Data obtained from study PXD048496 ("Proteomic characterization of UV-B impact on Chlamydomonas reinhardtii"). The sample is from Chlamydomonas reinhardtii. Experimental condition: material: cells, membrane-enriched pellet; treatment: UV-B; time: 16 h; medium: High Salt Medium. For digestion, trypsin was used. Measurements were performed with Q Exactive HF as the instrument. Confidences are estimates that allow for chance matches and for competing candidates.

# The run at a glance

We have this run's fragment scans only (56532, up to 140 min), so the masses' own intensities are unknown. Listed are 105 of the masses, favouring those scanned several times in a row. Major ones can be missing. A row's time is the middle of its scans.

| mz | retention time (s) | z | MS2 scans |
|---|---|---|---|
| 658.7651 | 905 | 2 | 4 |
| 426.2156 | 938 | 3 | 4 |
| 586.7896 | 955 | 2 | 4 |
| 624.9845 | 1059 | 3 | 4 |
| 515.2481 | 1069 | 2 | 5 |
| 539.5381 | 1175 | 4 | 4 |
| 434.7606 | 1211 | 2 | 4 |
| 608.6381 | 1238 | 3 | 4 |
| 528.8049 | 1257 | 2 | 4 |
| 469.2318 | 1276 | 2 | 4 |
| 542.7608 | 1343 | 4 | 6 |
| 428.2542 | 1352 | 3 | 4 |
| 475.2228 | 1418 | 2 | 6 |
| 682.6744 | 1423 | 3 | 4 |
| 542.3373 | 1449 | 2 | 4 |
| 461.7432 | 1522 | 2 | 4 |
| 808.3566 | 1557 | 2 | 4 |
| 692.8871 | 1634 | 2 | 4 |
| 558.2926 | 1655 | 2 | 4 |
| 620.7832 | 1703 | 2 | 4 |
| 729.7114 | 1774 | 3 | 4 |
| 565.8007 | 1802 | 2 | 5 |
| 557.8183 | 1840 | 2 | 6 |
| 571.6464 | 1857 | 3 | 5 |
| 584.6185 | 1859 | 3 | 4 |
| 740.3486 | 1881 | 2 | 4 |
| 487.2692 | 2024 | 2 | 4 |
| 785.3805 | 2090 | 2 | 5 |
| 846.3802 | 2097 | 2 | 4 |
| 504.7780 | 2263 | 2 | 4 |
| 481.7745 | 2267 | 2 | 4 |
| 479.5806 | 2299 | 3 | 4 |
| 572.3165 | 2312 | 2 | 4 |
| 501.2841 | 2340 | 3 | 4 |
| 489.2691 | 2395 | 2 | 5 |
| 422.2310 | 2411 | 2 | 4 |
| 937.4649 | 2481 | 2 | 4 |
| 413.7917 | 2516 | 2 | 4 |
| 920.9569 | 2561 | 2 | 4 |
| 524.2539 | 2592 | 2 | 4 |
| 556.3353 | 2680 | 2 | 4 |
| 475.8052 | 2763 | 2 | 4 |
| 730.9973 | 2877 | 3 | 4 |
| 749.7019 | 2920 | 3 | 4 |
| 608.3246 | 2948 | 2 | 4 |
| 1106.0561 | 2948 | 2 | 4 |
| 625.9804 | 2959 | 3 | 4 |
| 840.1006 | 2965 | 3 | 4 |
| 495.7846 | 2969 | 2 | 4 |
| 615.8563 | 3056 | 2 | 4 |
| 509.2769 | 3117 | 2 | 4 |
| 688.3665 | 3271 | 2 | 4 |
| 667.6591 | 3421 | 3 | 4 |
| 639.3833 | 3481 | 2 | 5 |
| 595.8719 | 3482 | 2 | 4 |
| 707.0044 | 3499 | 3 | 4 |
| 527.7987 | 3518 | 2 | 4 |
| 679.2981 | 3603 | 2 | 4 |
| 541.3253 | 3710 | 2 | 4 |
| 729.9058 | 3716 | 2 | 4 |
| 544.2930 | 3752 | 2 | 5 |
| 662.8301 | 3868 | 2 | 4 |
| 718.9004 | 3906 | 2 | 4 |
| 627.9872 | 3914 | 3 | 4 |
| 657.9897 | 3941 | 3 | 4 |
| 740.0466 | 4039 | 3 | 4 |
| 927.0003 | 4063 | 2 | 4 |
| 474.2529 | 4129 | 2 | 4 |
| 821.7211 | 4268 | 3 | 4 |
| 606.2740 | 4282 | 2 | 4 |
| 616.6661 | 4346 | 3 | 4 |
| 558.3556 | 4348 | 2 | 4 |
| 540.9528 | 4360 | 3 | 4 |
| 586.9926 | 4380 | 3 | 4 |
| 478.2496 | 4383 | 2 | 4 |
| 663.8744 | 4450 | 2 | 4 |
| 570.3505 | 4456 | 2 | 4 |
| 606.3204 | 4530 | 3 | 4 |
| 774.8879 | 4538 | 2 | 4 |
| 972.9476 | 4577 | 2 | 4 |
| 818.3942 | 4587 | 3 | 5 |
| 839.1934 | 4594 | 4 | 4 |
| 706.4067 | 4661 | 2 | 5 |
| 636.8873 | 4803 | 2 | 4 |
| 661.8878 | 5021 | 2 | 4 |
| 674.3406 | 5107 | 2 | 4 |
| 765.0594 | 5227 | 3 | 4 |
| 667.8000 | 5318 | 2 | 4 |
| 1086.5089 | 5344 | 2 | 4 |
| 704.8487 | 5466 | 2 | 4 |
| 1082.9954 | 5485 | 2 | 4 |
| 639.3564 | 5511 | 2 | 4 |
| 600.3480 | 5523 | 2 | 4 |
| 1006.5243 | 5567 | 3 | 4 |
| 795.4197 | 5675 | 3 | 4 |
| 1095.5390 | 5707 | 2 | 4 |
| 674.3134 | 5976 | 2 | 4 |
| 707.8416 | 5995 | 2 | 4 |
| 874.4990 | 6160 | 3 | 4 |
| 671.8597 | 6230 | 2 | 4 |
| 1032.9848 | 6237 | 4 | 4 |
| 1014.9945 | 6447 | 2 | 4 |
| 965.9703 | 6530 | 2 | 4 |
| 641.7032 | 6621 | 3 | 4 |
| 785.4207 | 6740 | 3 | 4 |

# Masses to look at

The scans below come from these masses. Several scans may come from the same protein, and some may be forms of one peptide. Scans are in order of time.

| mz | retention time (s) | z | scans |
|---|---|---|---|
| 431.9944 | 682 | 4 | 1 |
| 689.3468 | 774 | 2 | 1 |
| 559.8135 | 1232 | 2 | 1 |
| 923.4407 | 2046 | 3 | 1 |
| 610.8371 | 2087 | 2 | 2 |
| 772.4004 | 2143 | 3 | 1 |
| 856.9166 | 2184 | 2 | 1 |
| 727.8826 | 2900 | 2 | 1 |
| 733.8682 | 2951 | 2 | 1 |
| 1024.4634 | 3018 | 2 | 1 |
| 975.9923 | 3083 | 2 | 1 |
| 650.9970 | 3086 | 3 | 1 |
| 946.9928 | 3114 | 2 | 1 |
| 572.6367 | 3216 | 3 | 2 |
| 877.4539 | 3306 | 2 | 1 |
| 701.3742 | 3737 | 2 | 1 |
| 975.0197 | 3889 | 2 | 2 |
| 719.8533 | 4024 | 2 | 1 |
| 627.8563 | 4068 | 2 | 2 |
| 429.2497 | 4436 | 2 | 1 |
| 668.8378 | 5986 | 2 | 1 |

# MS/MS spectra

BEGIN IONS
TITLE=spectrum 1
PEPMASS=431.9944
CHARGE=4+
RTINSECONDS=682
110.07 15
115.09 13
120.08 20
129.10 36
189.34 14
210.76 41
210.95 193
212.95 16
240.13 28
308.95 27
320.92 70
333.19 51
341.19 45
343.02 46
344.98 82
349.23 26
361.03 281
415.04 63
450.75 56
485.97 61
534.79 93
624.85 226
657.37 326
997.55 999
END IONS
Sequence: FAKPAAAAPSRPAATAAR
Estimated confidence: 0.60
Also possible: something else (0.40)
Source protein: Protein kinase domain-containing protein (CHLRE_13g575300v5, A0A2K3D029), if the peptide is right
Ions assigned:
120.08 → F immonium
240.13 → int PAA
333.19 → y10³⁺
341.19 → int PSR
450.75 → y9²⁺
534.79 → b11²⁺
657.37 → b7
997.55 → y10

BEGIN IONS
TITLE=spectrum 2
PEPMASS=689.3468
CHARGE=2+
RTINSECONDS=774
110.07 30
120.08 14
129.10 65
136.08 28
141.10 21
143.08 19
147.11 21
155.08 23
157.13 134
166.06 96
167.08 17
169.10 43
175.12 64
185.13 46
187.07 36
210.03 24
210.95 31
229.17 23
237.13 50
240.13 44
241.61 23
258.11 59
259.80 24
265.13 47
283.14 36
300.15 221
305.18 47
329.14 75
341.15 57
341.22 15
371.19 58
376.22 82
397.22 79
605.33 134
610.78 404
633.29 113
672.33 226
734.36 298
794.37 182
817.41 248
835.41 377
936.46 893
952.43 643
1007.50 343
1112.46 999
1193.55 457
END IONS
Sequence: AIDAATTEASAAASK
Estimated confidence: 0.99
Also possible: none in contention
Source protein: Uncharacterized protein (CHLRE_03g145647v5, A0A2K3DVC5)
Ions assigned:
129.10 → y1-H2O
143.08 → int AA
147.11 → y1
157.13 → a2
185.13 → b2
187.07 → int DA
258.11 → int DAA
300.15 → b3
305.18 → y3
371.19 → b4
376.22 → y4
605.33 → y7
734.36 → y8
817.41 → y9-H2O
835.41 → y9
936.46 → y10
1007.50 → y11
1193.55 → y13

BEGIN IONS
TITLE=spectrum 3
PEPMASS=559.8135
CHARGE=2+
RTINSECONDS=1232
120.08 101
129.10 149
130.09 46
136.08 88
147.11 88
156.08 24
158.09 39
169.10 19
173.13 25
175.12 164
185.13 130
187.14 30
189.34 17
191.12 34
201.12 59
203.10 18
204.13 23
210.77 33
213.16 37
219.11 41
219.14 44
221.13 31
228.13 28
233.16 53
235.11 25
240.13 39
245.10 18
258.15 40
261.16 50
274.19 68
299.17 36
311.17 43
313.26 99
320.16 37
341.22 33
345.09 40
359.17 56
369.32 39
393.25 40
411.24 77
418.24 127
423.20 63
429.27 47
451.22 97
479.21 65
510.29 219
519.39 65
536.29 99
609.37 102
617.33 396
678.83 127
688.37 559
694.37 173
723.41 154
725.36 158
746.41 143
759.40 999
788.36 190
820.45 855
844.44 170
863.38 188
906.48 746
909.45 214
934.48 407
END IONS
Sequence: LANPNVSYLK
Estimated confidence: 0.99
Also possible: none in contention
Source protein: DNA-directed RNA polymerase subunit beta'' (rpoC2, Q7PCJ6)
Ions assigned:
129.10 → y1-H2O
130.09 → y1-NH3
136.08 → Y immonium
147.11 → y1
185.13 → b2
299.17 → b3
311.17 → int PNV
510.29 → y4
609.37 → y5
723.41 → y6
820.45 → y7
934.48 → y8

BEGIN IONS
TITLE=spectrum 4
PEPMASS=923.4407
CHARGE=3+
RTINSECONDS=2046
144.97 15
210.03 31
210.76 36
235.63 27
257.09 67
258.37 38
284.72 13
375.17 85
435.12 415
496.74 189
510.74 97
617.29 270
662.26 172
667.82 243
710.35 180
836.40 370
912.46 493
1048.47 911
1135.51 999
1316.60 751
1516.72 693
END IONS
Sequence: [Formyl]-NNLVGHHGYVNTVTVSPDGSLC[Carbamidomethyl]ASGGK
Estimated confidence: 0.35
Also possible: something else (0.65)
Source protein: Small ribosomal subunit protein RACK1 (GBLP, P25387), if the peptide is right
Ions assigned:
257.09 → b2
510.74 → b9²⁺
617.29 → b11²⁺
667.82 → b12²⁺
836.40 → y9
1048.47 → y11
1135.51 → y12
1316.60 → b12-H2O
1516.72 → b14-H2O

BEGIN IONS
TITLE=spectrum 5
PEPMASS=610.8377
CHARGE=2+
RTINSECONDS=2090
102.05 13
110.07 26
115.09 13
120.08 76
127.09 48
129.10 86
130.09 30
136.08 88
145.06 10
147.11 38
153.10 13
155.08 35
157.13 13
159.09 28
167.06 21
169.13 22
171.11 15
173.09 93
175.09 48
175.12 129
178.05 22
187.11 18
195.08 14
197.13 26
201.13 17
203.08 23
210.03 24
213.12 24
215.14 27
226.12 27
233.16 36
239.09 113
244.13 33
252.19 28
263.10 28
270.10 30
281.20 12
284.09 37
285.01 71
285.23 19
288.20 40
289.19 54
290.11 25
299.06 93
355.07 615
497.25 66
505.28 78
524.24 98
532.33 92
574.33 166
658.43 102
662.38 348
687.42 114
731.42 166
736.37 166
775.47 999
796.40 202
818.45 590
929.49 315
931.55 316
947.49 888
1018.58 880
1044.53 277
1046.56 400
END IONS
Sequence: AMSGVLTSSIVR
Estimated confidence: 0.90
Also possible: none in contention
Source protein: DNA-directed RNA polymerase subunit beta'' (rpoC2, Q7PCJ6)
Ions assigned:
145.06 → int SG
175.09 → a2
175.12 → y1
197.13 → int LT-H2O
203.08 → b2
215.14 → int LT
226.12 → int SGV-H2O
244.13 → int SGV
290.11 → b3
662.38 → y6
775.47 → y7
929.49 → b10-H2O
931.55 → y9
947.49 → b10
1018.58 → y10
1046.56 → b11

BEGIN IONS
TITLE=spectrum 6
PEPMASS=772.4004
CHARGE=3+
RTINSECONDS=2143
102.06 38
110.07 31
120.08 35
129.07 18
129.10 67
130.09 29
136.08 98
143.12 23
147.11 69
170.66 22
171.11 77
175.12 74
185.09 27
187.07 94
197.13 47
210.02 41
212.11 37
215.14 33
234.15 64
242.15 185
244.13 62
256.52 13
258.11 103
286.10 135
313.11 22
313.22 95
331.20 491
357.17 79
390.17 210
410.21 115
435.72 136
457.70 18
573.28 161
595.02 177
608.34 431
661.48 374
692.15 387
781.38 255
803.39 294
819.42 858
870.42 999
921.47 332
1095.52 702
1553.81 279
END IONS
Sequence: VAAVGGGTGEALQAGGVTPEYVPSK
Estimated confidence: 0.90
Also possible: none in contention
Source protein: Uroporphyrinogen-III synthase (CHLRE_09g409100v5, A0A2K3DFI1)
Ions assigned:
102.06 → E immonium
129.07 → int AG
129.10 → y1-H2O
130.09 → y1-NH3
136.08 → Y immonium
143.12 → a2
147.11 → y1
171.11 → b2
185.09 → int PS
187.07 → int GE
197.13 → int VP
234.15 → y2
242.15 → b3
258.11 → int GEA
331.20 → y3
390.17 → int PEY
410.21 → y7²⁺
781.38 → b10-H2O
819.42 → y7
870.42 → b11

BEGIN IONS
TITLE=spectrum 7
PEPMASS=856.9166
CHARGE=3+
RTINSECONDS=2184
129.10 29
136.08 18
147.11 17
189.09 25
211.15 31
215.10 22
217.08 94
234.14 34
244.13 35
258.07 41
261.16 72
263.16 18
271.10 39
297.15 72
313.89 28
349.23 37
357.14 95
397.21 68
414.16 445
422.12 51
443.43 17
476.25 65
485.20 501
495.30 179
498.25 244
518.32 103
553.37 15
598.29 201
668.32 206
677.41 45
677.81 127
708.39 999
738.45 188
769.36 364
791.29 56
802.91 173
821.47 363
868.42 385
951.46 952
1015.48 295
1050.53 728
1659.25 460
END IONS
Sequence: unknown

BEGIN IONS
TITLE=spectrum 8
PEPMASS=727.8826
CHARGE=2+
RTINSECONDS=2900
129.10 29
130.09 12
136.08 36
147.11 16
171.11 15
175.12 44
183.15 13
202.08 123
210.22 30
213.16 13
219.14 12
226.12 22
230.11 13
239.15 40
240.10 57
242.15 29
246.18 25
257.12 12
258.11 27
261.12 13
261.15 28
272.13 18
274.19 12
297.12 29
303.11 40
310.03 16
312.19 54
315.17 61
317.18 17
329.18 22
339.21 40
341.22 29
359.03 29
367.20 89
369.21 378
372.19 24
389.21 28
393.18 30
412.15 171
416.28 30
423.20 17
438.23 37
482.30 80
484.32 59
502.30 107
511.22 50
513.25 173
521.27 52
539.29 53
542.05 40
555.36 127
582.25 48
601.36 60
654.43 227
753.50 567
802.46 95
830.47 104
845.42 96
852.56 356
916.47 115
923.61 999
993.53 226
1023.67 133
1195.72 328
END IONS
Sequence: SNLFYTQVLQNK
Estimated confidence: 0.90
Also possible: none in contention
Source protein: DNA-directed RNA polymerase subunit beta'' (rpoC2, Q7PCJ6)
Ions assigned:
129.10 → y1-H2O
130.09 → y1-NH3
136.08 → Y immonium
147.11 → y1
202.08 → b2
261.15 → y2
315.17 → b3
372.19 → y3-NH3
389.21 → y3
502.30 → y4
601.36 → y5
830.47 → y7
993.53 → y8
Probably mixed in: EQGDVAVVVAPVLR/2 at m/z 726.41, with y1 175.12, b2 258.11, y4 484.32, y5 555.36, y6 654.43, y7 753.50, y8 852.56, y9 923.61

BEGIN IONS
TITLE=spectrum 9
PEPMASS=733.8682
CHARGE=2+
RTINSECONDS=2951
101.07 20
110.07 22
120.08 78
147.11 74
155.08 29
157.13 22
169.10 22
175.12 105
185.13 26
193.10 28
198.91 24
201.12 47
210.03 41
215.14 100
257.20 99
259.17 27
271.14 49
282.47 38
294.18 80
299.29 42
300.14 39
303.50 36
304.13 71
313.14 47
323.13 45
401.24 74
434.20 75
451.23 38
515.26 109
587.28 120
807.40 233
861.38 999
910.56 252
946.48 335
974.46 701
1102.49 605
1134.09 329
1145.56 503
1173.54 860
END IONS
Sequence: [Gln->pyro-Glu]-QSERDYVLQAFK
Estimated confidence: 0.85
Also possible: something else (0.15)
Source protein: RNA helicase (CHLRE_01g021600v5, A0A2K3E652)
Ions assigned:
101.07 → Q immonium
120.08 → F immonium
147.11 → y1
294.18 → y2
587.28 → b10²⁺
861.38 → b7
974.46 → b8
1145.56 → a10
1173.54 → b10

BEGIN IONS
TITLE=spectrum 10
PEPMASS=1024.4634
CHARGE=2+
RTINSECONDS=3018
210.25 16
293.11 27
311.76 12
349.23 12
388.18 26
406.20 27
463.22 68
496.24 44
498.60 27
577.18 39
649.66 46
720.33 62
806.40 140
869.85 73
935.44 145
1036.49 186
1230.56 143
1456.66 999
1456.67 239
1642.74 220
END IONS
Sequence: [Formyl]-YTIGEPEGHTEWVSC[Carbamidomethyl]VR
Estimated confidence: 0.85
Also possible: something else (0.15)
Source protein: Small ribosomal subunit protein RACK1 (GBLP, P25387)
Ions assigned:
293.11 → b2
406.20 → b3
463.22 → b4
720.33 → y12-NH3²⁺
806.40 → y6
935.44 → y7
1036.49 → y8
1230.56 → y10
1456.67 → y12
1642.74 → y14

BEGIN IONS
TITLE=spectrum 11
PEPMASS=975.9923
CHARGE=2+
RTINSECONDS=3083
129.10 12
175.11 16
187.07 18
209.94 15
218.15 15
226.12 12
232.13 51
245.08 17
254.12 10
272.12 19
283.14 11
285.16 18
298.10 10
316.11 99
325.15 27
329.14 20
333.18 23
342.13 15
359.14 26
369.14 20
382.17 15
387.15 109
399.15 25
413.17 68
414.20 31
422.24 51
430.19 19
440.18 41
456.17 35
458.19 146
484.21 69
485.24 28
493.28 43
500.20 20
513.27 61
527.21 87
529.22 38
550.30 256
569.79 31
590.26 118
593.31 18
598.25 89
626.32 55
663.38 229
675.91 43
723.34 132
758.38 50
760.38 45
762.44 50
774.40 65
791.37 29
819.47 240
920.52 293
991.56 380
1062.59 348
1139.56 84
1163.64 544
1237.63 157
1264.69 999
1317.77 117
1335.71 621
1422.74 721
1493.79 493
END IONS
Sequence: ADEAAASATTAATGVLGAGFAK
Estimated confidence: 0.99
Also possible: none in contention
Source protein: Uncharacterized protein (CHLRE_03g145647v5, A0A2K3DVC5)
Ions assigned:
129.10 → y1-H2O
187.07 → b2
218.15 → y2
245.08 → int DE
254.12 → int EAA-H2O
272.12 → int EAA
298.10 → b3-H2O
316.11 → b3
369.14 → b4-H2O
387.15 → b4
422.24 → y4
430.19 → a5
440.18 → b5-H2O
458.19 → b5
493.28 → y5
529.22 → b6
550.30 → y6
598.25 → b7-H2O
663.38 → y7
774.40 → y18-NH3²⁺
819.47 → y9
920.52 → y10
991.56 → y11
1062.59 → y12
1163.64 → y13
1264.69 → y14
1335.71 → y15
1422.74 → y16
1493.79 → y17

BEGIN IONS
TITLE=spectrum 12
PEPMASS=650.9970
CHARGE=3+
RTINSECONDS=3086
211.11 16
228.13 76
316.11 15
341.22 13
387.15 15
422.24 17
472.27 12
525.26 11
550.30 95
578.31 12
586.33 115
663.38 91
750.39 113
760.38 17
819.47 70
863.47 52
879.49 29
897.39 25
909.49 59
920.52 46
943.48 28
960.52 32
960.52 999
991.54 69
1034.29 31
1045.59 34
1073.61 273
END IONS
Same neutral mass as scan 11, at another charge and at about the same time. Recurring here: scan 11's b3, b4, y4, y6, y7, y9, y10 and y11.
Sequence: ADEAAASATTAATGVLGAGFAK
Estimated confidence: 0.90
Also possible: none in contention
Source protein: Uncharacterized protein (CHLRE_03g145647v5, A0A2K3DVC5)
Ions assigned:
316.11 → b3
387.15 → b4
422.24 → y4
550.30 → y6
663.38 → y7
819.47 → y9
920.52 → y10
991.54 → y11

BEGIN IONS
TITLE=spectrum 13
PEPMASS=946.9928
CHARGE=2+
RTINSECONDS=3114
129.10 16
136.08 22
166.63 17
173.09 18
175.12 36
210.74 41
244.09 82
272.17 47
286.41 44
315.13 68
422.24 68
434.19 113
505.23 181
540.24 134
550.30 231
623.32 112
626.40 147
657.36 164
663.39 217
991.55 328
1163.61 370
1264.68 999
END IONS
Sequence: ADGAAATATTAATGVLGAGFAK
Estimated confidence: 0.90
Also possible: none in contention
Source protein: Uncharacterized protein (CHLRE_03g145647v5, A0A2K3DVC5)
Ions assigned:
129.10 → y1-H2O
173.09 → int AT
244.09 → b3
315.13 → b4
422.24 → y4
540.24 → b7-H2O
550.30 → y6
663.39 → y7
991.55 → y11
1264.68 → y14

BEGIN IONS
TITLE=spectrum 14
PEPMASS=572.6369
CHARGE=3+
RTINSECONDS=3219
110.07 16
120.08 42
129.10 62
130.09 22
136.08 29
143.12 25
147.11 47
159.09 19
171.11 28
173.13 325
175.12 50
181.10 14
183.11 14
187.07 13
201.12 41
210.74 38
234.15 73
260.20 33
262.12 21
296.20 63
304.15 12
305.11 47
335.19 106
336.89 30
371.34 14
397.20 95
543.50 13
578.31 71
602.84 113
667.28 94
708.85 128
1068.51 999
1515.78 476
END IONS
Sequence: SIVD[Dehydrated]DLRPEFNITSK
Estimated confidence: 0.65
Also possible: SIVDD[Dehydrated]LRPEFNITSK (0.25)
The doubt is over which residue is modified.
Source protein: Small ribosomal subunit protein RACK1 (GBLP, P25387)
Ions assigned for the leading candidate:
120.08 → F immonium
129.10 → y1-H2O
130.09 → y1-NH3
147.11 → y1
159.09 → y3-H2O²⁺
173.13 → a2
183.11 → b2-H2O
201.12 → b2
234.15 → y2
335.19 → y3
397.20 → b4
602.84 → y10²⁺
1515.78 → y13

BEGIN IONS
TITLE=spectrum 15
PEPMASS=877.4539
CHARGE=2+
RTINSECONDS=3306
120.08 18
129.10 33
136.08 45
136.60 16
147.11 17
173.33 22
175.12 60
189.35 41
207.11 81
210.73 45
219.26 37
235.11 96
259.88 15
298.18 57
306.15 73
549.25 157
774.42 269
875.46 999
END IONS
Sequence: SFASSGDLITPNTIMAK selected as M+1
Estimated confidence: 0.80
Also possible: something else (0.20)
Source protein: DNA-directed RNA polymerase subunit beta'' (rpoC2, Q7PCJ6), if the peptide is right
Ions assigned:
120.08 → F immonium
129.10 → y1-H2O
147.11 → y1
207.11 → a2
235.11 → b2
306.15 → b3
774.42 → y7
875.46 → y8

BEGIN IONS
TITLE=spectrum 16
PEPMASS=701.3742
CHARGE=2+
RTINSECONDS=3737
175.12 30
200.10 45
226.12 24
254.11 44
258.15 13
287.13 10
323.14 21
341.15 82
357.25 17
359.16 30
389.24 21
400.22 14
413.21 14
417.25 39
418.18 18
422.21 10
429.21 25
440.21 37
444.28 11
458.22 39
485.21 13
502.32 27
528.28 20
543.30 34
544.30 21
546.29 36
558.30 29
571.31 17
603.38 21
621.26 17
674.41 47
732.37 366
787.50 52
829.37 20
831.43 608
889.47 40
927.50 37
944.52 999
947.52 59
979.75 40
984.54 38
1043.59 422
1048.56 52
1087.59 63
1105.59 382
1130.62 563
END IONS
Sequence: [Formyl]-DKSVLVWELER
Estimated confidence: 0.70
Also possible: DK[Formyl]SVLVWELER (0.15); something else (0.15)
The doubt is over which residue is modified.
Source protein: Small ribosomal subunit protein RACK1 (GBLP, P25387)
Ions assigned for the leading candidate:
175.12 → y1
254.11 → b2-H2O
287.13 → y2-NH3
341.15 → b3-H2O
359.16 → b3
400.22 → y3-NH3
417.25 → y3
429.21 → int WEL
440.21 → b4-H2O
458.22 → b4
528.28 → y4-H2O
546.29 → y4
571.31 → b5
732.37 → y5
831.43 → y6
944.52 → y7
1043.59 → y8
1130.62 → y9

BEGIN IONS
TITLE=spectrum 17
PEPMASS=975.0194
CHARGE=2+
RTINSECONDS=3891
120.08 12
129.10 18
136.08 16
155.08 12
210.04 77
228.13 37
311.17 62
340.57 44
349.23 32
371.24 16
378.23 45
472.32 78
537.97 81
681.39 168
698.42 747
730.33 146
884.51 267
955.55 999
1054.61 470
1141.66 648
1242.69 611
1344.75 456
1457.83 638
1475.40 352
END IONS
Sequence: INTYNTTSVASVPEALLR
Estimated confidence: 0.90
Also possible: none in contention
Source protein: Uroporphyrinogen-III synthase (CHLRE_09g409100v5, A0A2K3DFI1)
Ions assigned:
136.08 → Y immonium
228.13 → b2
311.17 → b3-H2O
472.32 → y4
681.39 → y6-NH3
698.42 → y6
884.51 → y8
955.55 → y9
1054.61 → y10
1141.66 → y11
1242.69 → y12

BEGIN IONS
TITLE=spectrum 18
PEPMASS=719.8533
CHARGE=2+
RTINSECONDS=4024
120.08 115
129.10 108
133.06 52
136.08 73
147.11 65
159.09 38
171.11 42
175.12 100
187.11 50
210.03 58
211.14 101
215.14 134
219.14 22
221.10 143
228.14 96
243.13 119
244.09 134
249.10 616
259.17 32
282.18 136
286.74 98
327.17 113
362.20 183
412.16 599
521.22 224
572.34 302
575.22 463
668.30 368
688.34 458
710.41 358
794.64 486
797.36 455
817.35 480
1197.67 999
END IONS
Sequence: [Gln->pyro-Glu]-QHYYLEFLNTK
Estimated confidence: 0.99
Also possible: none in contention
Source protein: DNA-directed RNA polymerase subunit beta'' (rpoC2, Q7PCJ6)
Ions assigned:
120.08 → F immonium
129.10 → y1-H2O
136.08 → Y immonium
147.11 → y1
221.10 → a2
249.10 → b2
362.20 → y3
412.16 → b3
575.22 → b4
817.35 → b6

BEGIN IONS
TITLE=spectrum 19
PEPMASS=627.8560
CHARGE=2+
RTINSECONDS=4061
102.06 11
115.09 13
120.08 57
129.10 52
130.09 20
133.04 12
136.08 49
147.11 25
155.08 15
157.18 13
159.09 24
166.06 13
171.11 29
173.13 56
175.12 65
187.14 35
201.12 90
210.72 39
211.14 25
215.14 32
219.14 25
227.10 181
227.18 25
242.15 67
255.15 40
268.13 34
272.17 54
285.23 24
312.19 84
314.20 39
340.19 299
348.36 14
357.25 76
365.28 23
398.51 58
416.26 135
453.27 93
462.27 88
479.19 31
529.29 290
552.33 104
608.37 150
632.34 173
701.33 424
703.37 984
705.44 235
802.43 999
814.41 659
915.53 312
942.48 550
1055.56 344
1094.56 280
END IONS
Sequence: [Formyl]-TPILVATDVAAR
Estimated confidence: 0.85
Also possible: something else (0.15)
Source protein: RNA helicase (CHLRE_01g021600v5, A0A2K3E652)
Ions assigned:
102.06 → a1
171.11 → int VA
175.12 → y1
211.14 → int PI
227.10 → b2
227.18 → int IL
242.15 → int VAA
312.19 → a3
340.19 → b3
416.26 → y4
453.27 → b4
552.33 → b5
632.34 → y6
703.37 → y7
802.43 → y8
915.53 → y9

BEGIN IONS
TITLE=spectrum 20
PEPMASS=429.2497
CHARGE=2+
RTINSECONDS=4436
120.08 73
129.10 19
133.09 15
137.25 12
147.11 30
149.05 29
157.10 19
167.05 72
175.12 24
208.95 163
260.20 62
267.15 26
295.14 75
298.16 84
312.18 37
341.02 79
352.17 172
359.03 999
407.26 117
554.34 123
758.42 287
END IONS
Sequence: VGFFFLK
Estimated confidence: 0.99
Also possible: none in contention
Source protein: DNA-directed RNA polymerase subunit beta'' (rpoC2, Q7PCJ6)
Ions assigned:
120.08 → F immonium
129.10 → a2
147.11 → y1
157.10 → b2
260.20 → y2
352.17 → int GFF
407.26 → y3
554.34 → y4
758.42 → y6

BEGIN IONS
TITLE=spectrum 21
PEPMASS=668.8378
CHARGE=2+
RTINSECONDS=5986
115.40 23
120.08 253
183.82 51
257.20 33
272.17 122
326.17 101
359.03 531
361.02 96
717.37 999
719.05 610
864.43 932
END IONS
Sequence: [Gln->pyro-Glu]-QTLFFSATWPR
Estimated confidence: 0.90
Also possible: none in contention
Source protein: RNA helicase (CHLRE_01g021600v5, A0A2K3E652)
Ions assigned:
120.08 → F immonium
272.17 → y2
326.17 → b3
717.37 → y6
864.43 → y7

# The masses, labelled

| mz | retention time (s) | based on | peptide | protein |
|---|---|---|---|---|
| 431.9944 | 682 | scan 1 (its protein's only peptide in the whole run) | FAKPAAAAPSRPAATAAR (uncertain) | Protein kinase domain-containing protein (A0A2K3D029), if the peptide is right (rests on one peptide) |
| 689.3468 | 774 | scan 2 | AIDAATTEASAAASK | Uncharacterized protein (A0A2K3DVC5) |
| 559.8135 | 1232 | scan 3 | LANPNVSYLK | rpoC2 |
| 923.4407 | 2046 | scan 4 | [Formyl]-NNLVGHHGYVNTVTVSPDGSLC[Carbamidomethyl]ASGGK (only a guess) | GBLP, if the peptide is right |
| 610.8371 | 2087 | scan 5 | AMSGVLTSSIVR | rpoC2 |
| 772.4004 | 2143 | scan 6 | VAAVGGGTGEALQAGGVTPEYVPSK | Uroporphyrinogen-III synthase (A0A2K3DFI1) |
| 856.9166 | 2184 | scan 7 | no label | - |
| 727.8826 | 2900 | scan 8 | SNLFYTQVLQNK | rpoC2 |
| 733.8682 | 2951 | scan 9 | [Gln->pyro-Glu]-QSERDYVLQAFK | RNA helicase (A0A2K3E652) |
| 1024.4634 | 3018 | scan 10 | [Formyl]-YTIGEPEGHTEWVSC[Carbamidomethyl]VR | GBLP |
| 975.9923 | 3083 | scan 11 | ADEAAASATTAATGVLGAGFAK | Uncharacterized protein (A0A2K3DVC5) |
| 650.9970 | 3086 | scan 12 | ADEAAASATTAATGVLGAGFAK | Uncharacterized protein (A0A2K3DVC5) |
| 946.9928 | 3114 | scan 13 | ADGAAATATTAATGVLGAGFAK | Uncharacterized protein (A0A2K3DVC5) |
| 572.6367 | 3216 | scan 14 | SIVD[Dehydrated]DLRPEFNITSK (site uncertain) | GBLP |
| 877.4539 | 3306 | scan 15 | SFASSGDLITPNTIMAK selected as M+1 (uncertain) | rpoC2, if the peptide is right |
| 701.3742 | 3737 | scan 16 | [Formyl]-DKSVLVWELER (site uncertain) | GBLP |
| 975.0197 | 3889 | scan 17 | INTYNTTSVASVPEALLR | Uroporphyrinogen-III synthase (A0A2K3DFI1) |
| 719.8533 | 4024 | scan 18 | [Gln->pyro-Glu]-QHYYLEFLNTK | rpoC2 |
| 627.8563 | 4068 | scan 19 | [Formyl]-TPILVATDVAAR | RNA helicase (A0A2K3E652) |
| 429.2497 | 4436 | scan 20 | VGFFFLK | rpoC2 |
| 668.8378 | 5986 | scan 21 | [Gln->pyro-Glu]-QTLFFSATWPR | RNA helicase (A0A2K3E652) |

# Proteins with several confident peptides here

- Scans 2, 11, 12 and 13: 3 peptides of Uncharacterized protein (CHLRE_03g145647v5, A0A2K3DVC5). These scans cover residues 1313-1334, 1467-1488 and 2681-2695 of its 2804 residues.
- Scans 3, 5, 8, 18 and 20: 5 peptides of DNA-directed RNA polymerase subunit beta'' (rpoC2, Q7PCJ6). These scans cover residues 692-703, 723-734, 1872-1881, 2373-2379 and 2479-2489 of its 3120 residues. Scan 15 may belong here too.
- Scans 6 and 17: 2 peptides of Uroporphyrinogen-III synthase (CHLRE_09g409100v5, A0A2K3DFI1). These scans cover residues 124-148 and 194-211 of its 295 residues.
- Scans 9, 19 and 21: 3 peptides of RNA helicase (CHLRE_01g021600v5, A0A2K3E652). These scans cover residues 304-314, 408-419 and 423-434 of its 623 residues.
- Scans 10, 14 and 16: 3 peptides of Small ribosomal subunit protein RACK1 (GBLP, P25387). These scans cover residues 38-48, 141-157 and 267-281 of its 318 residues. Scan 4 may belong here too.